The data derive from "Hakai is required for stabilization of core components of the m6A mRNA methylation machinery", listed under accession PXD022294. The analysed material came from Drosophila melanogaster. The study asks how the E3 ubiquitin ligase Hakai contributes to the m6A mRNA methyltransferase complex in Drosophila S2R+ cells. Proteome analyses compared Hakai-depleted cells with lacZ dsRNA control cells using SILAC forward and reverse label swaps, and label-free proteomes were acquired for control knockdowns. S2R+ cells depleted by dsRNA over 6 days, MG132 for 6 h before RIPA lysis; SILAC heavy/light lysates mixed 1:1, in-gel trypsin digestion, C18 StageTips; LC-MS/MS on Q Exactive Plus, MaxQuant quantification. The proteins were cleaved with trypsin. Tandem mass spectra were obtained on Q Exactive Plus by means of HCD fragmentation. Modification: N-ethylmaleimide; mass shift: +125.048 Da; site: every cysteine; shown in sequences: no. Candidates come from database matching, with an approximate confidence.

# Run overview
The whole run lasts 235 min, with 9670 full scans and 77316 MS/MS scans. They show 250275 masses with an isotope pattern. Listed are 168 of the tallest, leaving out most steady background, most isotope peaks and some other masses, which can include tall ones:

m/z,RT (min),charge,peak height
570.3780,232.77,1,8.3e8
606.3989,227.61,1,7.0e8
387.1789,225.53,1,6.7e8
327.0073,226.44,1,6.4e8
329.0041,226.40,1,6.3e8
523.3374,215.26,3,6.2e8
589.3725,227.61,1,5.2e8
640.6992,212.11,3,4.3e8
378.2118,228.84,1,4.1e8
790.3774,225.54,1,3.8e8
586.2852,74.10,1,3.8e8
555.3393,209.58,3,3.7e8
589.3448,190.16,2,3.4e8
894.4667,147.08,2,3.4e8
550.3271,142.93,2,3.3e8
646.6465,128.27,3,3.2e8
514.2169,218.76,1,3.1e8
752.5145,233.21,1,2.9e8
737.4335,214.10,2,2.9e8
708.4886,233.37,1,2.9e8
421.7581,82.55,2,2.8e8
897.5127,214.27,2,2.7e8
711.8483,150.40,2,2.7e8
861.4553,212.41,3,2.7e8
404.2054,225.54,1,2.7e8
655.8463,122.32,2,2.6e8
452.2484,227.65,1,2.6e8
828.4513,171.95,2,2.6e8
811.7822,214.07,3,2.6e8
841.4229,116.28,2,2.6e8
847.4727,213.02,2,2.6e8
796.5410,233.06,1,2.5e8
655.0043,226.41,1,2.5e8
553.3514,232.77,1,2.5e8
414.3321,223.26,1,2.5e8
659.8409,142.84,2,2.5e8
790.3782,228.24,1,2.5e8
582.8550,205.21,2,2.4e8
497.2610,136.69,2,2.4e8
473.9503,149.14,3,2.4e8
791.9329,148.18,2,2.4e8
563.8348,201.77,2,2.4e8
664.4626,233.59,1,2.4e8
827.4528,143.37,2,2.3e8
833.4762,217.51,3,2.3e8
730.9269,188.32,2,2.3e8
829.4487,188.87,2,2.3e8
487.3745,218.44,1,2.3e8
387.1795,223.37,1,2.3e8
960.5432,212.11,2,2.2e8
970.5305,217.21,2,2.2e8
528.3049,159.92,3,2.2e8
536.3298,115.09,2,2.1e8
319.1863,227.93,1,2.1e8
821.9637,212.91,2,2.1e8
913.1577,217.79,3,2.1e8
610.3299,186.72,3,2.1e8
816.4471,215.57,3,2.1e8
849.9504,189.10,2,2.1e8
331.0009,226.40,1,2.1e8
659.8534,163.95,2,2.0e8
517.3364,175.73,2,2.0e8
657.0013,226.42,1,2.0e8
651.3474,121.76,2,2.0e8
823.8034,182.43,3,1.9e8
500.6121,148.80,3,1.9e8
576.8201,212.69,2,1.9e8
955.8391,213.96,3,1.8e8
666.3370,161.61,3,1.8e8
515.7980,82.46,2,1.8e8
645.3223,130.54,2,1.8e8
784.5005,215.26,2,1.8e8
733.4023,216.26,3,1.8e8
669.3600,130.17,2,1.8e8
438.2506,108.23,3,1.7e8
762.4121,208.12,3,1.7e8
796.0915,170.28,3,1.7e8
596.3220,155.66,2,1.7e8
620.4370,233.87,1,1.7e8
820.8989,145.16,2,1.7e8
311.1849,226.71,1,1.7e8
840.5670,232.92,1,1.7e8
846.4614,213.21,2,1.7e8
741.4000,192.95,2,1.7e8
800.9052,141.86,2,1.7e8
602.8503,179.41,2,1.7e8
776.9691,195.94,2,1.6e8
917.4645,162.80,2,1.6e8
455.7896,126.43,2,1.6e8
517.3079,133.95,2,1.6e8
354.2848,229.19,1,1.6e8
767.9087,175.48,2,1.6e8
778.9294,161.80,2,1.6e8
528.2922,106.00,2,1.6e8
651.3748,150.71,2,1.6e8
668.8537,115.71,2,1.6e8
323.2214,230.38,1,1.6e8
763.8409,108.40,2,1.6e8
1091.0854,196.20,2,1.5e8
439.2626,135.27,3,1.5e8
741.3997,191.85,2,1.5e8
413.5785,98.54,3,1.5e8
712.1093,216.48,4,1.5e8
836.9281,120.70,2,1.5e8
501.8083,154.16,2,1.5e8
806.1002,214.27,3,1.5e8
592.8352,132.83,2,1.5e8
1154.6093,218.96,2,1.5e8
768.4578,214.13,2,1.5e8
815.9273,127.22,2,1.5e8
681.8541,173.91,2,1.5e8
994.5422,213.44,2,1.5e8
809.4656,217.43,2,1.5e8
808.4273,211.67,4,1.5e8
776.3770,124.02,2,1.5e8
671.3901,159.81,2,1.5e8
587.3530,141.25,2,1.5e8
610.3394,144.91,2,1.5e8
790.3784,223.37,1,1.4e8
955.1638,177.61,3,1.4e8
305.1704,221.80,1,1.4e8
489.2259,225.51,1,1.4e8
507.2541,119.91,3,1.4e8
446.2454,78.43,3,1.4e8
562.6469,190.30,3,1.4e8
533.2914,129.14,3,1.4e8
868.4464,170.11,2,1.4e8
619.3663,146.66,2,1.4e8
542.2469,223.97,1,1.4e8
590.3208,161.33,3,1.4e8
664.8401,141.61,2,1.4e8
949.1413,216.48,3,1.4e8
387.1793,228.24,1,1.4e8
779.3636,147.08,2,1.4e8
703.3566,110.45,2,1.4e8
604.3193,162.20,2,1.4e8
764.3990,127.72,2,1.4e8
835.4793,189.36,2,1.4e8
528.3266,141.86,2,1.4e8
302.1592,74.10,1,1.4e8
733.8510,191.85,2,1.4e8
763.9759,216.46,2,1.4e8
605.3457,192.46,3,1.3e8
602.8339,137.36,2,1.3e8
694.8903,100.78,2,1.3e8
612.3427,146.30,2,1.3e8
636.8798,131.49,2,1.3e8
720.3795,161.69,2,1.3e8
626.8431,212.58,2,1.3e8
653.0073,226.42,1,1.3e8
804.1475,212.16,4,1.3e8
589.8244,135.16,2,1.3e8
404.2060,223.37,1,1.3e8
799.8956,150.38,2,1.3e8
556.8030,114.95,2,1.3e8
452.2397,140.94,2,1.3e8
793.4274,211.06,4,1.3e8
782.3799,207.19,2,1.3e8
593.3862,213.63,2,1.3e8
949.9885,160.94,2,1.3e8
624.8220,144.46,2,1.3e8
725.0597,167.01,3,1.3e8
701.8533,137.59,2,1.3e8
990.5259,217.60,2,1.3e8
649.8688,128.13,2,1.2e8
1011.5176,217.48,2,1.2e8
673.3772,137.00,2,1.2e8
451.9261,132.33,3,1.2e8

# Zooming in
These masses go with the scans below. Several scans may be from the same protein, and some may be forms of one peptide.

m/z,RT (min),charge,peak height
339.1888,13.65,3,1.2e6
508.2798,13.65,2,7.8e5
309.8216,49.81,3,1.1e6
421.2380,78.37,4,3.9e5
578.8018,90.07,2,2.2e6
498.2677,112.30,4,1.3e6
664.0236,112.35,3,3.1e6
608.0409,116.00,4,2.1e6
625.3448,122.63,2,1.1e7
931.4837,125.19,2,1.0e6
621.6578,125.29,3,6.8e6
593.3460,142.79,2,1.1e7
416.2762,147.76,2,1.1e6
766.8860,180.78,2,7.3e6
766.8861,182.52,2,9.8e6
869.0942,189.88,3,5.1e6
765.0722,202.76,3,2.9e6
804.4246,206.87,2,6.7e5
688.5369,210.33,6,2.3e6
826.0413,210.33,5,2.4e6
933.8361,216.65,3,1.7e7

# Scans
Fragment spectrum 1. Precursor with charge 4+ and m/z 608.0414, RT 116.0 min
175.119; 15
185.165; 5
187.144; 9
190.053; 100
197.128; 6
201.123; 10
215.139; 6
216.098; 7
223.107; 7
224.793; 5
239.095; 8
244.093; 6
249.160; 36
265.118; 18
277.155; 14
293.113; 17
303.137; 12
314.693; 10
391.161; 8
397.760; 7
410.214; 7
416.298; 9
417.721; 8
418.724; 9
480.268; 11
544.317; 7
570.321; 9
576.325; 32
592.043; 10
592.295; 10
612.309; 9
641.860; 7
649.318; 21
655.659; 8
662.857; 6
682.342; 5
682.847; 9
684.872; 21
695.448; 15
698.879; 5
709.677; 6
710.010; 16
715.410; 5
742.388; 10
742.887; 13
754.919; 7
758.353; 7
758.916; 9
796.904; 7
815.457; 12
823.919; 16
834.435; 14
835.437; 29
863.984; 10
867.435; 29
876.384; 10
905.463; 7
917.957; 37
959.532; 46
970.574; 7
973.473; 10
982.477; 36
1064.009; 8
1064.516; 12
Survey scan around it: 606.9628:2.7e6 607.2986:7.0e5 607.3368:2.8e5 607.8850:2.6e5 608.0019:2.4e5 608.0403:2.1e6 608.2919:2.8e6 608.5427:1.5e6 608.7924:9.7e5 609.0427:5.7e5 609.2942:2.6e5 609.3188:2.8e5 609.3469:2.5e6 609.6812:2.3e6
Proposed peptide: (ac)-M(ox)IYETSYDSGHKPFSPDLKR
Posterior probability: 0.99
Ion assignments: y1 175.119, y3 416.298, y5(2+) 314.693, y6 715.410, y8 959.532, y8(2+) 480.268, y9(2+) 544.317, y12(2+) 684.872, y13(2+) 742.388, y14(2+) 823.919, y15(2+) 867.435, y16(2+) 917.957, y16(3+) 612.309, y17(2+) 982.477, y18(2+) 1064.009, y18(3+) 709.677, b1 190.053, b2 303.137, y17-18(2+) 973.473, prec-64(4+) 592.043, internal-IY-28 249.160, internal-YE-28 265.118, internal-IY 277.155, internal-YE 293.113, internal-SGHK 410.214, prec-64(4+)+i 592.295, y18(3+)+i 710.010, y13(2+)+i 742.887, y18(2+)+i 1064.516

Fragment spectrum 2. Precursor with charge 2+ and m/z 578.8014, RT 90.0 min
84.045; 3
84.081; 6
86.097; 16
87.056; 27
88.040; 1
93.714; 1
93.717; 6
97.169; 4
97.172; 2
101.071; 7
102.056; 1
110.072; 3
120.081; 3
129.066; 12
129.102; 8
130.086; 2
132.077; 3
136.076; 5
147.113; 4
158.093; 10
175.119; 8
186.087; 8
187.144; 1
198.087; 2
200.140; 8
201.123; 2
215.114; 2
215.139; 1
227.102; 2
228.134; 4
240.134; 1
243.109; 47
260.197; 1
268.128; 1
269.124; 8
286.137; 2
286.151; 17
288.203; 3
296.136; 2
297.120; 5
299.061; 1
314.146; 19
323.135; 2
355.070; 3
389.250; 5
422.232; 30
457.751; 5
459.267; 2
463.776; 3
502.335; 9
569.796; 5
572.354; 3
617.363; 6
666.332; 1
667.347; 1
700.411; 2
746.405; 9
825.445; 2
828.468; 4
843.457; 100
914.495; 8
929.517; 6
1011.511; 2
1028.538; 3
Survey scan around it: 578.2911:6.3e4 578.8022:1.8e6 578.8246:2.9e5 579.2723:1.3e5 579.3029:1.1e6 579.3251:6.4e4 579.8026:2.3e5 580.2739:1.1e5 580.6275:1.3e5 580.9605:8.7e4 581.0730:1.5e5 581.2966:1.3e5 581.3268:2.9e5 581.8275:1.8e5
Proposed peptide: GANAPEDLTLR
Posterior probability: 0.99
Ion assignments: y1 175.119, y2 288.203, y3 389.250, y4 502.335, y5 617.363, y6 746.405, y7 843.457, y7(2+) 422.232, y8 914.495, y8(2+) 457.751, y9 1028.538, b2 129.066, b3 243.109, b4 314.146, y1-17 158.093, y7-18 825.445, y9-17 1011.511, b4-18 296.136, b4-17 297.120, a2 101.071, a3 215.114, a4 286.151, prec-18(2+) 569.796, internal-AN 186.087, internal-LT-28 187.144, internal-LT 215.139, internal-PE 227.102, imm E-18 84.045, imm L/I 86.097, imm N 87.056, imm D 88.040, imm E 102.056

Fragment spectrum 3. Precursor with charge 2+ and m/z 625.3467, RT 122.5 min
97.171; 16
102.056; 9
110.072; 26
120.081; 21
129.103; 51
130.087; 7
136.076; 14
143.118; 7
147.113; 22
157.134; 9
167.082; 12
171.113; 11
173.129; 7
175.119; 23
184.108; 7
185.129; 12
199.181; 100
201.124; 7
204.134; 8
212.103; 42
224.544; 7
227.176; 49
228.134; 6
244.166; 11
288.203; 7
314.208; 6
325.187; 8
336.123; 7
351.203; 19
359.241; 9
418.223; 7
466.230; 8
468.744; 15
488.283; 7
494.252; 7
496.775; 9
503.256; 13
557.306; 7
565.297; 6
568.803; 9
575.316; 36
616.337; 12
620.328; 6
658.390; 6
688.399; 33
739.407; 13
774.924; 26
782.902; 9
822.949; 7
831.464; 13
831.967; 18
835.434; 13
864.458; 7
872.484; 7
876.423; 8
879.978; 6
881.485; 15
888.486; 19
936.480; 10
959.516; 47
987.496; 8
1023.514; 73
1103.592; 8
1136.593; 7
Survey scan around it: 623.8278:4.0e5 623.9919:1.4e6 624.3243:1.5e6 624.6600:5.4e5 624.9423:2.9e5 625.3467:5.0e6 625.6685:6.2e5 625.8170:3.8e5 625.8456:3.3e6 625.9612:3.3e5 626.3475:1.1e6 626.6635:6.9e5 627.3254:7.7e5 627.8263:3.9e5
Proposed peptide: ILSTM(ox)LSEAIR
Posterior probability: 0.99
Ion assignments: y1 175.119, y2 288.203, y3 359.241, y4 488.283, y5 575.316, y6 688.399, y7 835.434, y7(2+) 418.223, y8 936.480, y8(2+) 468.744, y9 1023.514, y10 1136.593, y10(2+) 568.803, b2 227.176, b3 314.208, y5-18 557.306, y8-64 872.484, y9-64 959.516, y9-18(2+) 503.256, a2 199.181, prec-18(2+) 616.337, internal-AI-28 157.134, internal-LS-28 173.129, internal-AI 185.129, internal-LS 201.124, internal-STM(ox) 336.123, imm E 102.056

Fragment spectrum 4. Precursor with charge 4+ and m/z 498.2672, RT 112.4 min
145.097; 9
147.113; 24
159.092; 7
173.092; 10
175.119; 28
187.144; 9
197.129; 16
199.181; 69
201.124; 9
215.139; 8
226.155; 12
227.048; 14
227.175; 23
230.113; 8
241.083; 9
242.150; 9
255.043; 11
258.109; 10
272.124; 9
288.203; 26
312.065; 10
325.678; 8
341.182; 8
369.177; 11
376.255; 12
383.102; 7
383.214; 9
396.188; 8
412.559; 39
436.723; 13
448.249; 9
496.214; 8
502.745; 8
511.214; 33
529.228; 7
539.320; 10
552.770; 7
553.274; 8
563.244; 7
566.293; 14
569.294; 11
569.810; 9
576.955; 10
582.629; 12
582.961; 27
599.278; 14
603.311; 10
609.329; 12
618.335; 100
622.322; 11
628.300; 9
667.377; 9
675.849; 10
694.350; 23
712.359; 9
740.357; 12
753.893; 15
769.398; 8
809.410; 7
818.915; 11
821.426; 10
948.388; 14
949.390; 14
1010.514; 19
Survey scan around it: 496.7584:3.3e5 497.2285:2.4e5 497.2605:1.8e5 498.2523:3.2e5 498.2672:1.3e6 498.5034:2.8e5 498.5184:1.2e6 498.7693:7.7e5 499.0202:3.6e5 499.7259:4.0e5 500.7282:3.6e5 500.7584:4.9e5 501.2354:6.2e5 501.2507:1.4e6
Proposed peptide: LLQEGVDPKDLDQYTKK
Posterior probability: 0.99
Ion assignments: y1 147.113, y3 376.255, y4 539.320, y5 667.377, y7(2+) 448.249, y8 1010.514, y9(2+) 569.810, y10(2+) 618.335, y10(3+) 412.559, y11(2+) 675.849, y13(2+) 753.893, b2 227.175, y5-17(2+) 325.678, y10-18(2+) 609.329, y14-18(2+) 809.410, a2 199.181, internal-GVD 272.124, internal-DPK 341.182, internal-GVDP 369.177, internal-PKDLD 569.294

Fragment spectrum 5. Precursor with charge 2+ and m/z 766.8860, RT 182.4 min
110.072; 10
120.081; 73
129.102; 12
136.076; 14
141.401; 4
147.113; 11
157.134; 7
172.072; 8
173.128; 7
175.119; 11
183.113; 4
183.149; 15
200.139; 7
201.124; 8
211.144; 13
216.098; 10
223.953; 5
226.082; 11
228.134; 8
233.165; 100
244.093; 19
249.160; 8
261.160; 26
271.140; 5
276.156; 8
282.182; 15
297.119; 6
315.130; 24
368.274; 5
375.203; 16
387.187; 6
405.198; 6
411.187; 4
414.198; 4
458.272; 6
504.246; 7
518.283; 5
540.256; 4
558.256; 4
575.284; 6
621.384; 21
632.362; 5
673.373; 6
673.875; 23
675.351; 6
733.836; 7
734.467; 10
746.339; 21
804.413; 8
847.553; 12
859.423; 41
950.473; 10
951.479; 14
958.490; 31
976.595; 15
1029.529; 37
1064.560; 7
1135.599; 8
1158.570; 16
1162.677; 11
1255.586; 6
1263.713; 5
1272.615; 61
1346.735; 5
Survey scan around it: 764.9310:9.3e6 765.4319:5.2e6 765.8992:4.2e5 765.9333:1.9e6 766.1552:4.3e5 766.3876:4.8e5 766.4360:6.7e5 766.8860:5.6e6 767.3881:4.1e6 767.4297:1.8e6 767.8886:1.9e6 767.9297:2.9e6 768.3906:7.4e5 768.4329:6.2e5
Proposed peptide: FINEAVLCLEEK
Posterior probability: 0.99
Ion assignments: y1 147.113, y2 276.156, y3 405.198, y4 518.283, y5 746.339, y6 859.423, y7 958.490, y8 1029.529, y9 1158.570, y10 1272.615, b2 261.160, b3 375.203, b4 504.246, b5 575.284, y1-18 129.102, y3-18 387.187, y10-17 1255.586, b5-17 558.256, a2 233.165, internal-IN-28 200.139, internal-NE-28 216.098, internal-NE-18 226.082, internal-IN 228.134, internal-NE 244.093, internal-NEA-18 297.119, internal-NEA 315.130, internal-NEAV 414.198, imm F 120.081
Apparently also in the isolation window: GNVTWELLPVHLR, 2+, precursor 767.43. Ions: b2 172.072, y1 175.119, b3 271.140, y5 621.384, y6 734.467, y7 847.553, y8 976.595, y9 1162.677

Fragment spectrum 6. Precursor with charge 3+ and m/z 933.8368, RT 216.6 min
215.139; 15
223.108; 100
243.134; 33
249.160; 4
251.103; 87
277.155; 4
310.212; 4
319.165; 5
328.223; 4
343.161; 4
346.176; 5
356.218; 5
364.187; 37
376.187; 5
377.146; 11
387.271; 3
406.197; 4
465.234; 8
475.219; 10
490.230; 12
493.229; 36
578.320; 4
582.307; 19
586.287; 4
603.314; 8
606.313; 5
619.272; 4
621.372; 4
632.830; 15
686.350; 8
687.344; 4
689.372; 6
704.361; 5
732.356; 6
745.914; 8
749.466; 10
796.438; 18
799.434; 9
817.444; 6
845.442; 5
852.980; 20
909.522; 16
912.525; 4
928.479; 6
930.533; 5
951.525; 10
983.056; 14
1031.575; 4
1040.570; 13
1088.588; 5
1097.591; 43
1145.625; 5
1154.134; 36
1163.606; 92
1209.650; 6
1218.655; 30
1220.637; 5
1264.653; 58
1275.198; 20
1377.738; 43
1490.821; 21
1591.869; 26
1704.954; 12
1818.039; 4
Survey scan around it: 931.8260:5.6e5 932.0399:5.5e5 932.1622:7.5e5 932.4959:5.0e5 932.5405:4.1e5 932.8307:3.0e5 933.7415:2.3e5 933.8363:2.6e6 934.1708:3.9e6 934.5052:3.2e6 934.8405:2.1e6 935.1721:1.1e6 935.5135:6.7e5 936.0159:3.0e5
Proposed peptide: VVITVGDGPGFYTTRILSTMLSEAIR isolated at M+3
Posterior probability: 0.35
Next best: IEEIVADLEAQTTIEVVIPQRHHR isolated at M+3 (prob. 0.05)
The evidence is split between these peptides.
Ion assignments, assuming the first: y13 1490.821, y13(2+) 745.914, y14 1591.869, y14(2+) 796.438

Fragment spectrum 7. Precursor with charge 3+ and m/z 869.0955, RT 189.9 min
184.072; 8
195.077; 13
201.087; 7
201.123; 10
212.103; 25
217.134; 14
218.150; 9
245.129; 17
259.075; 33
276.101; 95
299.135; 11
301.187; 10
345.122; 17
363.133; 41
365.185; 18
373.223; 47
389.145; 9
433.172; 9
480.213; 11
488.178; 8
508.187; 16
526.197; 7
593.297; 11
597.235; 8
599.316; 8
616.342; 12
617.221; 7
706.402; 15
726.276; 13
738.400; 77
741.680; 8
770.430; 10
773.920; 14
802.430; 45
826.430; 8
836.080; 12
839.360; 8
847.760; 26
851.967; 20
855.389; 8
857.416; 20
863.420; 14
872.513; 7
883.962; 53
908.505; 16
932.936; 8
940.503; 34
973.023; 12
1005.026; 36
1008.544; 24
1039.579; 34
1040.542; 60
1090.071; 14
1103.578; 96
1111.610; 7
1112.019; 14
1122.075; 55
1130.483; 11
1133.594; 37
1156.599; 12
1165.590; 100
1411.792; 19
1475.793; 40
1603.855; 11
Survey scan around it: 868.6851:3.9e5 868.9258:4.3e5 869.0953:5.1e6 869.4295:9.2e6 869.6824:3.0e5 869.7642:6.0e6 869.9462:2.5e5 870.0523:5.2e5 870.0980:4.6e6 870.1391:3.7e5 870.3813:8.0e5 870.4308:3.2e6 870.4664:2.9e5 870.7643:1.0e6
Proposed peptide: M(ox)QSYAELYGAPFKPAQTLLDM(ox)AK
Posterior probability: 0.99
Ion assignments: y2 218.150, y3 365.185, y4 480.213, y5 593.297, y10 1103.578, y11(2+) 616.342, y13 1475.793, y13(2+) 738.400, y14(2+) 773.920, y15 1603.855, y15(2+) 802.430, y16(2+) 883.962, y17(2+) 940.503, y18(2+) 1005.026, y19(2+) 1040.542, y20(2+) 1122.075, y21(2+) 1165.590, b2 276.101, b3 363.133, b4 526.197, b5 597.235, b6 726.276, b7 839.360, b10 1130.483, y2-17 201.123, y3-64 301.187, y10-64 1039.579, y13-64 1411.792, y13-64(2+) 706.402, y15-64(2+) 770.430, y16-64(2+) 851.967, y17-64(2+) 908.505, y18-64(2+) 973.023, y19-64(2+) 1008.544, y20-64(2+) 1090.071, y21-64(2+) 1133.594, b2-64 212.103, b2-17 259.075, b3-64 299.135, b3-18 345.122, b4-18 508.187, prec-64(3+) 847.760, prec-17(3+) 863.420, internal-AE 201.087, internal-PF-28 217.134, internal-PF 245.129, internal-PFK 373.223

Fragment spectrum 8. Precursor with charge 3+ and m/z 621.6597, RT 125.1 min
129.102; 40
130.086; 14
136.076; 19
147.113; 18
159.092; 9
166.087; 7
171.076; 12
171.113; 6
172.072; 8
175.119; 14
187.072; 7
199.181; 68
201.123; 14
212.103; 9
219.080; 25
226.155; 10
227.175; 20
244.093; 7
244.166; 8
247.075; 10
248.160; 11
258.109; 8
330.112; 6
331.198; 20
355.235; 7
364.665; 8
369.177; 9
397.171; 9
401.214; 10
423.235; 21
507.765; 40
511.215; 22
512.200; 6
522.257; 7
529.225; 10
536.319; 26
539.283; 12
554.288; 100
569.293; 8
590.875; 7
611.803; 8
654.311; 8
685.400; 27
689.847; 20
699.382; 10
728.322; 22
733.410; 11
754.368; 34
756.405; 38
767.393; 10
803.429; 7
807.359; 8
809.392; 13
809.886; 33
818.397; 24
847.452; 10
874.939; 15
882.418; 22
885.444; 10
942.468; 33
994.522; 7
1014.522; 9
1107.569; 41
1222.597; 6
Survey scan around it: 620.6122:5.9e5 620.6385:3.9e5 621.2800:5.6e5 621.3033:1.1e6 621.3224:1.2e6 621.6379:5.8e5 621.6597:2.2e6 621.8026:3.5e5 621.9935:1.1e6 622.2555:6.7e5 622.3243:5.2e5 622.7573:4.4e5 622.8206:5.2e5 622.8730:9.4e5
Proposed peptide: LLQEGVDPKDLDQYTK isolated at M+1
Posterior probability: 0.99
Ion assignments: y1 147.113, y2 248.160, y4 539.283, y5 654.311, y6 767.393, y7 882.418, y9 1107.569, y9(2+) 554.288, y10 1222.597, y10(2+) 611.803, y12(2+) 689.847, y13(2+) 754.368, y14(2+) 818.397, y15(2+) 874.939, b2 227.175, b3 355.235, y1-18 129.102, y1-17 130.086, y4-17 522.257, y14-18(2+) 809.392, y14-17(2+) 809.886, a2 199.181, internal-EG 187.072, internal-PK 226.155, internal-DQ 244.093, internal-QE 258.109, internal-GVDP 369.177, internal-PKDLD 569.293, imm Y 136.076

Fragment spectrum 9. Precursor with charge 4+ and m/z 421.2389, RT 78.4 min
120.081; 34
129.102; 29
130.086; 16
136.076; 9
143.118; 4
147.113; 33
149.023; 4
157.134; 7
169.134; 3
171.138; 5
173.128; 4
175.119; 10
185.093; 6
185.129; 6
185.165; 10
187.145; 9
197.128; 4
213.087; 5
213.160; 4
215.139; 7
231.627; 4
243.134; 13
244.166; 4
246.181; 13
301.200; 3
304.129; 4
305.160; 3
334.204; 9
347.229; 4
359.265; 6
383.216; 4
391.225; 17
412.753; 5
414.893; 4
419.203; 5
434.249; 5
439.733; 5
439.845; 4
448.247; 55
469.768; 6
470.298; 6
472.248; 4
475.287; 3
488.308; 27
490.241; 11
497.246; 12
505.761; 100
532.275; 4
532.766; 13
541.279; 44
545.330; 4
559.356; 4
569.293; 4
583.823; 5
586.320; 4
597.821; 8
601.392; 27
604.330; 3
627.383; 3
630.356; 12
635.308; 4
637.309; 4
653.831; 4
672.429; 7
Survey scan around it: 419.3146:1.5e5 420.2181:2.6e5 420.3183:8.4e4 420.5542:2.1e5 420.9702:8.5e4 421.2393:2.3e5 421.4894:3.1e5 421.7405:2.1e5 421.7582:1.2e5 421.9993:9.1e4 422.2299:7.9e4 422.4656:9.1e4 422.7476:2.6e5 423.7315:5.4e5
Proposed peptide: RGTRPVNNDALEIVK
Posterior probability: 0.99
Ion assignments: y1 147.113, y2 246.181, y3 359.265, y4 488.308, y5 601.392, y5(2+) 301.200, y6 672.429, b6(2+) 334.204, b7(2+) 391.225, b8(2+) 448.247, b9(2+) 505.761, b10(2+) 541.279, b11(2+) 597.821, y1-18 129.102, y1-17 130.086, y4-18 470.298, b8-17(2+) 439.733, b9-17(2+) 497.246, b10-18(2+) 532.275, b10-17(2+) 532.766, b12-17(2+) 653.831, internal-AL-28 157.134, internal-PV-28 169.134, internal-AL 185.129, internal-IV-28 185.165, internal-PV 197.128, internal-IV 213.160, internal-LE-28 215.139, internal-LE 243.134

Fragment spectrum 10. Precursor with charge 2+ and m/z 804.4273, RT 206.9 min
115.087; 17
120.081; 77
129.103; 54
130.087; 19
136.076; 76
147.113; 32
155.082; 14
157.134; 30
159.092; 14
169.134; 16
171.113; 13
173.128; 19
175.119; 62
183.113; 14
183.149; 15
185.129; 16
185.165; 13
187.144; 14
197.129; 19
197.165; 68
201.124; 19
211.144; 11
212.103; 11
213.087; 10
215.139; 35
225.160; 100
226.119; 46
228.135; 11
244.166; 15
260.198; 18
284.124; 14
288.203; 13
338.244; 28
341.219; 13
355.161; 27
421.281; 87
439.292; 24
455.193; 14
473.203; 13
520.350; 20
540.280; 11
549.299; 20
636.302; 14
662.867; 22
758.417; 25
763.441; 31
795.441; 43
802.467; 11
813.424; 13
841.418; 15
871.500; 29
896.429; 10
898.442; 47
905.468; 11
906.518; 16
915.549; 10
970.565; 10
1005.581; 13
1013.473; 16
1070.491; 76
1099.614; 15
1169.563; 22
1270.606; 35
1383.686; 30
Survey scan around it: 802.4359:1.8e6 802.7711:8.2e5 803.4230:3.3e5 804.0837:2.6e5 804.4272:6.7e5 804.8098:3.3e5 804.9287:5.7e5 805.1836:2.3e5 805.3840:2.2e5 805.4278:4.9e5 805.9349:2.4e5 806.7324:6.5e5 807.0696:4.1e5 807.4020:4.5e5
Proposed peptide: (+26)-VVITVGDGPGFYTTR
Posterior probability: 0.85
Ion assignments: y1 175.119, y4 540.280, y7 841.418, y8 898.442, y9 1013.473, y10 1070.491, y11 1169.563, y12 1270.606, y13 1383.686, b2 225.160, b3 338.244, b4 439.292, b4-18 421.281, b5-18 520.350, a2 197.165, internal-GP 155.082, internal-TV-28 173.128, internal-TV-18 183.113, internal-IT-28 187.144, internal-IT-18 197.129, internal-TV 201.124, internal-GPG 212.103, internal-IT 215.139, imm F 120.081, imm Y 136.076

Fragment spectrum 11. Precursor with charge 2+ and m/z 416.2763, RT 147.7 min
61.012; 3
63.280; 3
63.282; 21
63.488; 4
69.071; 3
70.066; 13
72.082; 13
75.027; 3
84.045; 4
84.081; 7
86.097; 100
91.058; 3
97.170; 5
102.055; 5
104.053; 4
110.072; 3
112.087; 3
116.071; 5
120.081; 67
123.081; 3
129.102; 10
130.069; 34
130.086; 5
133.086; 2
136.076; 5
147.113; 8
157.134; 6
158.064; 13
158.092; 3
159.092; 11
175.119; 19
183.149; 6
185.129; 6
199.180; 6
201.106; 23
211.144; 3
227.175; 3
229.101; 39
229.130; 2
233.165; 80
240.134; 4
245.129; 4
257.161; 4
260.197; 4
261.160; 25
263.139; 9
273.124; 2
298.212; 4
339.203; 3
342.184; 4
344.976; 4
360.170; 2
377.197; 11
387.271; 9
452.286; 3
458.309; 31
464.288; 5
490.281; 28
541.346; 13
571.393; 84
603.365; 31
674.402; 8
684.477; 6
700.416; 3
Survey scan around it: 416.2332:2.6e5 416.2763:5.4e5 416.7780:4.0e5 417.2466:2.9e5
Proposed peptide: FIIAIVR
Posterior probability: 0.99
Ion assignments: y1 175.119, y3 387.271, y4 458.309, y5 571.393, y6 684.477, b2 261.160, y1-17 158.092, y2-17 257.161, a2 233.165, internal-IA-28 157.134, internal-IA 185.129, internal-II-28 199.180, internal-II 227.175, internal-IIA 298.212, imm V 72.082, imm L/I 86.097, imm R-17 112.087, imm F 120.081

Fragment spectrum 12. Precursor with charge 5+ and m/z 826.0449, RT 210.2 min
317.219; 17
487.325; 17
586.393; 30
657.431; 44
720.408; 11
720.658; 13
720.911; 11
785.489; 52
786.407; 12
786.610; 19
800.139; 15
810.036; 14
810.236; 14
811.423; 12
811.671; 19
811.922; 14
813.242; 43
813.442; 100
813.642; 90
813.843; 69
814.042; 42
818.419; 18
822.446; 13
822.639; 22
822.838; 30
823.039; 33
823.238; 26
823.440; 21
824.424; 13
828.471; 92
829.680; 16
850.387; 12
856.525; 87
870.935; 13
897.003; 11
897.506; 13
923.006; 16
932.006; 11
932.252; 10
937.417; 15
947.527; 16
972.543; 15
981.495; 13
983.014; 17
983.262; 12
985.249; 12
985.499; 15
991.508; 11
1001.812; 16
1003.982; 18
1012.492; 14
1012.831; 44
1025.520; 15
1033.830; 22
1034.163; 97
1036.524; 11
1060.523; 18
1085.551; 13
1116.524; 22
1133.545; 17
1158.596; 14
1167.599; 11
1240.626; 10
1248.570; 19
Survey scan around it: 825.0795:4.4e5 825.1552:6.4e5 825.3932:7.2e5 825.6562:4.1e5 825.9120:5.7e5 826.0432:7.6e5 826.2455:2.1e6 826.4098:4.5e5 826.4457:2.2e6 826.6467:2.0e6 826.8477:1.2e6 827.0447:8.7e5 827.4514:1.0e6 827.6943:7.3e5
Proposed peptide: VVGM(ox)HYFSPVDKM(ox)QLLEIITHPGTSKDTIAQAVAVGLK
Posterior probability: 0.90
Ion assignments: y3 317.219, y5 487.325, y6 586.393, y7 657.431, y8 785.489, y9 856.525, y17(2+) 828.471, y18(2+) 897.003, y19(2+) 947.527, b7 850.387, b8 937.417, b10 1133.545, b11 1248.570, b17(2+) 1003.982, b18(2+) 1060.523, b20(2+) 1167.599, b21(3+) 824.424, b20-18(2+) 1158.596, prec-64(5+) 813.242, prec-18(5+) 822.446, prec-17(5+) 822.639, prec-64(5+)+i 813.442, prec-64(5+)+2i 813.642, prec-64(5+)+3i 813.843, prec-17(5+)+i 822.838, prec-17(5+)+2i 823.039, prec-17(5+)+3i 823.238, y18(2+)+i 897.506

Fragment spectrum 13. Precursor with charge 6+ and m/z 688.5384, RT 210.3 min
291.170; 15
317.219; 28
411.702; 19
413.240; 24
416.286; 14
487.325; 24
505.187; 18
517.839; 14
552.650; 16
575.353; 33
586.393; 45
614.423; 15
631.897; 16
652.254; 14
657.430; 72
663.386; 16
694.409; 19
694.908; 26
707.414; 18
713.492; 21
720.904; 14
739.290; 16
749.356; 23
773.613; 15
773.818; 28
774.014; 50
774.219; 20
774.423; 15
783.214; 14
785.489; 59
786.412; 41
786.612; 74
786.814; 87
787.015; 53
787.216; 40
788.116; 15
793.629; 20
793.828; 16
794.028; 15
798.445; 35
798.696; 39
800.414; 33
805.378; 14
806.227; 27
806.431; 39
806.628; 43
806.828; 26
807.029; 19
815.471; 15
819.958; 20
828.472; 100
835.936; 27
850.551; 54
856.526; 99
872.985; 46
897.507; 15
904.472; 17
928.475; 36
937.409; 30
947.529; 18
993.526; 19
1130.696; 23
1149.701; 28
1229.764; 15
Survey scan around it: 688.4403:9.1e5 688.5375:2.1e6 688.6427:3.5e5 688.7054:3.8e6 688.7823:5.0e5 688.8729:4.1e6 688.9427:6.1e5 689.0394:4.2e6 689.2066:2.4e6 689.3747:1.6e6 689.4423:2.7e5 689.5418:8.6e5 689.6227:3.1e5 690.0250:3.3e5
Same neutral mass as scan 12, at another charge and at about the same time. The peaks in common include scan 12's y3, y5, y6, y7, y8, y9, y17(2+) and y19(2+).
Proposed peptide: VVGM(ox)HYFSPVDKM(ox)QLLEIITHPGTSKDTIAQAVAVGLK
Posterior probability: 0.90
Ion assignments: y3 317.219, y4 416.286, y5 487.325, y6 586.393, y7 657.430, y8 785.489, y9 856.526, y17(2+) 828.472, y17(3+) 552.650, y19(2+) 947.529, y21(3+) 707.414, y23(3+) 788.116, y17-17(2+) 819.958, internal-GM(ox)HY 505.187
Apparently also in the isolation window: LLDALHVVLGVVK, 2+, precursor 688.44. Ions: b4 413.240, y6 614.423, b6 663.386, y7 713.492, y8 850.551, b11 1130.696, y11 1149.701, b12 1229.764

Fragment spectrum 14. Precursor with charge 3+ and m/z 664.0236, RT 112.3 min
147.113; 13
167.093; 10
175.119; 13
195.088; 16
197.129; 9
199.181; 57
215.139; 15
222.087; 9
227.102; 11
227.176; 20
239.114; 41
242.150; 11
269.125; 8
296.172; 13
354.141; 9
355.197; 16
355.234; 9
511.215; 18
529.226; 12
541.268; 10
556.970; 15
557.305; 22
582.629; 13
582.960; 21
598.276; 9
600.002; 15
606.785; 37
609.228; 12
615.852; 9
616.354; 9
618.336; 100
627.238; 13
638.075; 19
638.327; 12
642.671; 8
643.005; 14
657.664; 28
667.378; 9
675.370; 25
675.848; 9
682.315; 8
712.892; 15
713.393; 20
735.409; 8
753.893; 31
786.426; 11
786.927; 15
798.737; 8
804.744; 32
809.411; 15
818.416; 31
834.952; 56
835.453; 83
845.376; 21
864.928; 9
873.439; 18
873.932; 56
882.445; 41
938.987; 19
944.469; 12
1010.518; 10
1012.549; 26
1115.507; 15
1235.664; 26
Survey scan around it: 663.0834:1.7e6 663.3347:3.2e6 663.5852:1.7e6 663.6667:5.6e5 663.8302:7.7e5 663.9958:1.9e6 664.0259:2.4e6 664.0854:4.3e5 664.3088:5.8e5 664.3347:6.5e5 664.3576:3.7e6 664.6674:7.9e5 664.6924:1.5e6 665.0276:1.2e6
The same neutral mass as scan 4, at another charge and at about the same time. Recurring here: scan 4's b2, y1, y5, y8, y10(2+), y11(2+) and y13(2+).
Proposed peptide: LLQEGVDPKDLDQYTKK
Posterior probability: 0.99
Ion assignments: y1 147.113, y5 667.378, y8 1010.518, y10 1235.664, y10(2+) 618.336, y11(2+) 675.848, y13(2+) 753.893, y14(2+) 818.416, y15(2+) 882.445, y16(2+) 938.987, b2 227.176, b3 355.234, y14-18(2+) 809.411, y15-18(2+) 873.439, y15-17(2+) 873.932, a2 199.181

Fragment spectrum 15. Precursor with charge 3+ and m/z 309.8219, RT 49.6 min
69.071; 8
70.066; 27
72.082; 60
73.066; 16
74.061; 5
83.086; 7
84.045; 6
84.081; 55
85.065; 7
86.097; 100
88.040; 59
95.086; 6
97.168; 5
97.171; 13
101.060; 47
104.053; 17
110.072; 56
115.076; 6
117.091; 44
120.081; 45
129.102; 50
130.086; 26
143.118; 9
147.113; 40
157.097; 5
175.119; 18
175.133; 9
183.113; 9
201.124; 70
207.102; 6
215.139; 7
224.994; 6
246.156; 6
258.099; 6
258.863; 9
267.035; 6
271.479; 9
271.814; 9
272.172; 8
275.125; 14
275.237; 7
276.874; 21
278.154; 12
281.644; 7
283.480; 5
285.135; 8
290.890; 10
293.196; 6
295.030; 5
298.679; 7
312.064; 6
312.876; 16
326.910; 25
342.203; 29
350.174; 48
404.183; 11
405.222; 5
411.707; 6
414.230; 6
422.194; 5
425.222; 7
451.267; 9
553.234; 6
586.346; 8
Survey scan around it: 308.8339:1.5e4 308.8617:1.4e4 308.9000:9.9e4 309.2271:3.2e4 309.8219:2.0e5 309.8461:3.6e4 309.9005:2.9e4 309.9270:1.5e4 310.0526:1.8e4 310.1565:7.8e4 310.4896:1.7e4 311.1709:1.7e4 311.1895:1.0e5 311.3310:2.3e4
Proposed peptide: unassigned

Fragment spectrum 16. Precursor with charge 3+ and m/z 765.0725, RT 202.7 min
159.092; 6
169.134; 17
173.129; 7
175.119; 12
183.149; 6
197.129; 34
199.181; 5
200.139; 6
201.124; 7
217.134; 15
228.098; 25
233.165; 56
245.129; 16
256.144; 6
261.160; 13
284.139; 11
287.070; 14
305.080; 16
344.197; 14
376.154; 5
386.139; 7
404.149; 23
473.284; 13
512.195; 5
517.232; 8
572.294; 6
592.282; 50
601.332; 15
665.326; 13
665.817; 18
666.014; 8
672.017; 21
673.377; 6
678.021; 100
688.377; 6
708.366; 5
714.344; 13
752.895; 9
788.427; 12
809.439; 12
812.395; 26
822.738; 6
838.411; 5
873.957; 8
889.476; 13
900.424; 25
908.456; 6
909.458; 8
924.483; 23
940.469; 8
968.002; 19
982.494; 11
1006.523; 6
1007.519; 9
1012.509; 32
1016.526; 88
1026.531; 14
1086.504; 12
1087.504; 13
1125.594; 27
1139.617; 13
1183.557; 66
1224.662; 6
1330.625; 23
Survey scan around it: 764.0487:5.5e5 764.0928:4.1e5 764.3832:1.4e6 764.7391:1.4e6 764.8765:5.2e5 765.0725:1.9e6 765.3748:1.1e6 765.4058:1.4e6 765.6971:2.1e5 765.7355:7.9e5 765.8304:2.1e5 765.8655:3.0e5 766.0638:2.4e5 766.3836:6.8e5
Proposed peptide: no confident match

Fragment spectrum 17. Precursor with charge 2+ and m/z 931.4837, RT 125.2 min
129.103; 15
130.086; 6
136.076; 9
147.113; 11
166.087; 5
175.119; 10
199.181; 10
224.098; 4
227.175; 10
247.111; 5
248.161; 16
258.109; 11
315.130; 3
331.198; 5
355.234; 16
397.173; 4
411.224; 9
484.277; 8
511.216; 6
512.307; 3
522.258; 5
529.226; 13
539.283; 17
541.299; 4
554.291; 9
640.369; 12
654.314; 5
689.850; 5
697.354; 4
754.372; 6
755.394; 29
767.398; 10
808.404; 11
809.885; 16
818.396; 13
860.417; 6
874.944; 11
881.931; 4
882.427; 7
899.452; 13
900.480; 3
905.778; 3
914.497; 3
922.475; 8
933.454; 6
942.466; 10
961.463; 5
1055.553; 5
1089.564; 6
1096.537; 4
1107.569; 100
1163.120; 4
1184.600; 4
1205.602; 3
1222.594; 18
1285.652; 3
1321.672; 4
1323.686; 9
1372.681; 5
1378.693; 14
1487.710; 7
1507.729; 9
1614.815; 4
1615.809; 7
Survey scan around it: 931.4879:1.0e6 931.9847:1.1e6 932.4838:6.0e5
Compared with scan 4, this peptide measures about 128.09 Da lighter. Shared peaks include that scan's b2 and y1. Shifted by that mass, divided by the ion's charge: scan 4's y3 to 248.161 (y2 here), y4 to 411.224 (y3 here), y5 to 539.283 (y4 here), y8 to 882.427 (y7 here), y10(2+) to 554.291 (y9(2+) here).
Proposed peptide: LLQEGVDPKDLDQYTK
Posterior probability: 0.99
Ion assignments: y1 147.113, y2 248.161, y3 411.224, y4 539.283, y5 654.314, y6 767.398, y7 882.427, y9 1107.569, y9(2+) 554.291, y10 1222.594, y11 1321.672, y12 1378.693, y12(2+) 689.850, y13 1507.729, y13(2+) 754.372, y14(2+) 818.396, y15(2+) 874.944, b2 227.175, b3 355.234, b4 484.277, b5 541.299, b6 640.369, b7 755.394, b12 1323.686, b14 1614.815, y1-18 129.103, y1-17 130.086, y4-17 522.258, y9-18 1089.564, y14-17(2+) 809.885, a2 199.181, prec-18(2+) 922.475, internal-QE 258.109, internal-QEG 315.130, internal-PKDLDQ 697.354, imm Y 136.076

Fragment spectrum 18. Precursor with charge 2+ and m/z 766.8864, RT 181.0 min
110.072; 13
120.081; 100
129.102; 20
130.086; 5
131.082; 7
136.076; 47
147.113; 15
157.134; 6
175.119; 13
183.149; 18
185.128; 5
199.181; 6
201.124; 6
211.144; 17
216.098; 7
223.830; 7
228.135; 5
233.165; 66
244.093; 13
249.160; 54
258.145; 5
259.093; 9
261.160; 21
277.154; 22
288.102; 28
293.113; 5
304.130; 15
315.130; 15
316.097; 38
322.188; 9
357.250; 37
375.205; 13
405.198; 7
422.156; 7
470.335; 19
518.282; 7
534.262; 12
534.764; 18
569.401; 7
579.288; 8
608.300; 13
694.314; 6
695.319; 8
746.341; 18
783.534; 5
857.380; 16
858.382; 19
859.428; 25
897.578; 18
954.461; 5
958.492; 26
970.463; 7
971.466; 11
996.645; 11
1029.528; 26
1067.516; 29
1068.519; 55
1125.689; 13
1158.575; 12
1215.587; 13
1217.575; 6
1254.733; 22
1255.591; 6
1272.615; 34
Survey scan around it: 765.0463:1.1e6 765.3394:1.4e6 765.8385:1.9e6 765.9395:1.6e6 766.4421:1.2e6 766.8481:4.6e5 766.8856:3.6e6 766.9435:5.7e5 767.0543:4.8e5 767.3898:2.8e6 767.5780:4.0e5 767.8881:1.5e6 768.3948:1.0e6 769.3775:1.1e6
Same precursor as scan 5. Shared peaks include scan 5's y3, y4, y5, y6, y7, y8, y9 and y10.
Proposed peptide: FINEAVLCLEEK
Posterior probability: 0.99
Ion assignments: y1 147.113, y3 405.198, y4 518.282, y5 746.341, y6 859.428, y7 958.492, y8 1029.528, y9 1158.575, y10 1272.615, b2 261.160, b3 375.205, y1-18 129.102, y1-17 130.086, y2-18 258.145, y10-17 1255.591, a2 233.165, internal-NEA 315.130, imm F 120.081
Apparently also in the isolation window: SCFPLYDQEFR, 2+, precursor 765.34. Ions: y1 175.119, b2 316.097, y2 322.188, y4 579.288, y5 694.314, y6 857.380, y7 970.463, y8 1067.516

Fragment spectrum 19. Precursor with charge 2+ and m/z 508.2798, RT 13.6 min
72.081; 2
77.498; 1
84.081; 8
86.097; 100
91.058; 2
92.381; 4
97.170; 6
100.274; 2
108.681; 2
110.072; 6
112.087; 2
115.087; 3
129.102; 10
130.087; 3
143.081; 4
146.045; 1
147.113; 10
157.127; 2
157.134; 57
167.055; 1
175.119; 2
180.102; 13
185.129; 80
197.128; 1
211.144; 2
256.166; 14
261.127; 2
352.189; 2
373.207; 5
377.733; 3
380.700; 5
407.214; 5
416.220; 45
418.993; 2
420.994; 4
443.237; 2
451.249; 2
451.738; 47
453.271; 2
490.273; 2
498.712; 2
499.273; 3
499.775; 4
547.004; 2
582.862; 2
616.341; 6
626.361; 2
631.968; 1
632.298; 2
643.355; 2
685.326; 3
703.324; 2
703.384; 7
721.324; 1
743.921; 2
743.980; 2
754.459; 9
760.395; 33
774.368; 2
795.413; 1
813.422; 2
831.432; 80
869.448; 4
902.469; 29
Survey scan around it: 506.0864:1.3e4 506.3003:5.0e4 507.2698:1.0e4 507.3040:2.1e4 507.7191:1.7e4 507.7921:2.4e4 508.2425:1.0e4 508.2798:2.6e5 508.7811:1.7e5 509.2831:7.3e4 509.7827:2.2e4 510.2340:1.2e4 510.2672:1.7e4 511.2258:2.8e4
Proposed peptide: IAAGSSRPEK
Posterior probability: 0.99
Ion assignments: y1 147.113, y3 373.207, y5 616.341, y6(2+) 352.189, y7 760.395, y7(2+) 380.700, y8 831.432, y8(2+) 416.220, y9 902.469, y9(2+) 451.738, b2 185.129, b3 256.166, b7 643.355, b9 869.448, y1-18 129.102, y1-17 130.087, y8-18 813.422, y8-18(2+) 407.214, a2 157.134, prec-18(2+) 499.273, internal-AA-28 115.087, internal-AA 143.081, imm K-17 84.081, imm L/I 86.097, imm R-17 112.087, prec-18(2+)+i 499.775

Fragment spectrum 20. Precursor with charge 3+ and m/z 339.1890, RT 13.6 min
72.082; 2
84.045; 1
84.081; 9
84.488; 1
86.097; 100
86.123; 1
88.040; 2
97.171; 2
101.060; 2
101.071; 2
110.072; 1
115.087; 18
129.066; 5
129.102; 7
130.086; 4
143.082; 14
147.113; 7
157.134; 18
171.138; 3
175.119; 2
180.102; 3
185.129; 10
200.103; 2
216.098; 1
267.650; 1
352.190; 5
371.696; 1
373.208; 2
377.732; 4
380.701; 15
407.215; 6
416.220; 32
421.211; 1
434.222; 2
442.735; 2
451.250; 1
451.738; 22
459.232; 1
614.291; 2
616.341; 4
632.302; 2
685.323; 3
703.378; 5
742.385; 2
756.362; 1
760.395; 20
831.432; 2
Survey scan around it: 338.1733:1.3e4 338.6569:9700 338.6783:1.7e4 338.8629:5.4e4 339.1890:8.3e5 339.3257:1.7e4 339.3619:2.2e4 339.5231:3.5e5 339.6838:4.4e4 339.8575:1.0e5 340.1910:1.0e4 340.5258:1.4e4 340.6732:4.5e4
The same neutral mass as scan 19, in a different charge state and at about the same time. Recurring here: scan 19's y3, y5, y6(2+), y7, y7(2+), y8, y8(2+) and y9(2+).
Proposed peptide: IAAGSSRPEK
Posterior probability: 0.99
Ion assignments: y1 147.113, y3 373.208, y5 616.341, y6 703.378, y6(2+) 352.190, y7 760.395, y7(2+) 380.701, y8 831.432, y8(2+) 416.220, y9(2+) 451.738, b2 185.129, y1-18 129.102, y1-17 130.086, y7-18 742.385, y7-18(2+) 371.696, y8-18(2+) 407.215, y9-18(2+) 442.735, a2 157.134, internal-AG-28 101.071, internal-AA-28 115.087, internal-AG 129.066, internal-AA 143.082, internal-AAG 200.103, internal-AGS 216.098, imm E-18 84.045, imm K-17 84.081, imm L/I 86.097

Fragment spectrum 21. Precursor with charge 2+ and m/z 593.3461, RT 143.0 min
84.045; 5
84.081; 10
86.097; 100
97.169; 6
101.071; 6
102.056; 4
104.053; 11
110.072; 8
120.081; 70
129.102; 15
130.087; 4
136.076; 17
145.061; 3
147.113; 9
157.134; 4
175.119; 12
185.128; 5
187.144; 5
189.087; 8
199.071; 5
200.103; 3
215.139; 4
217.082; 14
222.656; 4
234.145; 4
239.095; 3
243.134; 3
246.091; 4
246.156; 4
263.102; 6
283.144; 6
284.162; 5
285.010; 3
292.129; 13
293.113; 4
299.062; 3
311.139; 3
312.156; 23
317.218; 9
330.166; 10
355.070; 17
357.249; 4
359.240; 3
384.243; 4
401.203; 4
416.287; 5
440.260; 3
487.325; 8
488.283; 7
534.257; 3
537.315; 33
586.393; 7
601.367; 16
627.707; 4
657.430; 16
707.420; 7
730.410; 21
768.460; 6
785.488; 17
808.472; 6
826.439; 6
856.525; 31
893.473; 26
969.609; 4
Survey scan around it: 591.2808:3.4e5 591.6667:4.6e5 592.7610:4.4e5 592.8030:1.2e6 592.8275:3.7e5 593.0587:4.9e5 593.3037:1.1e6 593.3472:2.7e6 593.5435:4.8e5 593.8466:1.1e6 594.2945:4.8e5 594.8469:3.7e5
Relative to scan 13, the neutral mass is about 2940.51 Da lighter. The peaks in common include that scan's y3, y4, y5, y6, y7, y8 and y9.
Proposed peptide: DTIAQAVAVGLK
Posterior probability: 0.99
Ion assignments: y1 147.113, y3 317.218, y4 416.287, y5 487.325, y6 586.393, y7 657.430, y8 785.488, y9 856.525, y10 969.609, b2 217.082, b3 330.166, b4 401.203, y1-18 129.102, y1-17 130.087, y8-17 768.460, b2-18 199.071, b3-18 312.156, a2 189.087, internal-IA-28 157.134, internal-IA 185.128, internal-TI-28 187.144, internal-AQ 200.103, internal-TI 215.139, imm Q-17 84.045, imm K-17 84.081, imm L/I 86.097, imm Q 101.071

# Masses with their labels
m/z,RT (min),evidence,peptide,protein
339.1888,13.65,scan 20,IAAGSSRPEK,Mtpalpha
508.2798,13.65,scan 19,IAAGSSRPEK,Mtpalpha
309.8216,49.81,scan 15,unlabelled,-
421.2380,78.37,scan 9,RGTRPVNNDALEIVK,Mtpalpha
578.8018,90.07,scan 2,GANAPEDLTLR,Mtpalpha
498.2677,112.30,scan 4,LLQEGVDPKDLDQYTKK,Mtpalpha
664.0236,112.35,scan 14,LLQEGVDPKDLDQYTKK,Mtpalpha
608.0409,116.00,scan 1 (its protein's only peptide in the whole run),(ac)-M(ox)IYETSYDSGHKPFSPDLKR,IP11961p (Q9VLY4) (rests on one peptide)
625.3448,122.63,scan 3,ILSTM(ox)LSEAIR,Mtpalpha
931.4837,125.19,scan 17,LLQEGVDPKDLDQYTK,Mtpalpha
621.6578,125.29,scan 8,LLQEGVDPKDLDQYTK isolated at M+1,Mtpalpha
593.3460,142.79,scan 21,DTIAQAVAVGLK,Mtpalpha
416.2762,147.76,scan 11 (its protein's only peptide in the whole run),FIIAIVR,Marf1 (rests on one peptide)
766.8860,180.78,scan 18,FINEAVLCLEEK,Mtpalpha
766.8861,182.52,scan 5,FINEAVLCLEEK,Mtpalpha
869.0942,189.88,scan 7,M(ox)QSYAELYGAPFKPAQTLLDM(ox)AK,Mtpalpha
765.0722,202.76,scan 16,unlabelled,-
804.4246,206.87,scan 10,(+26)-VVITVGDGPGFYTTR,Mtpalpha
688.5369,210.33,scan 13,VVGM(ox)HYFSPVDKM(ox)QLLEIITHPGTSKDTIAQAVAVGLK,Mtpalpha
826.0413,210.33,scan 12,VVGM(ox)HYFSPVDKM(ox)QLLEIITHPGTSKDTIAQAVAVGLK,Mtpalpha
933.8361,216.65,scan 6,VVITVGDGPGFYTTRILSTMLSEAIR isolated at M+3 (only a guess),"Mtpalpha, if the peptide is right"

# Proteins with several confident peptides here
- Scans 2, 3, 4, 5, 7, 8, 9, 10, 12, 13, 14, 17, 18, 19, 20 and 21: 11 peptides of Trifunctional enzyme subunit alpha, mitochondrial (Mtpalpha, Q9V397). These scans cover residues 496-543, 547-589, 656-670, 679-689, 694-705 and 746-768 of its 783 residues. Scan 6 may belong here too.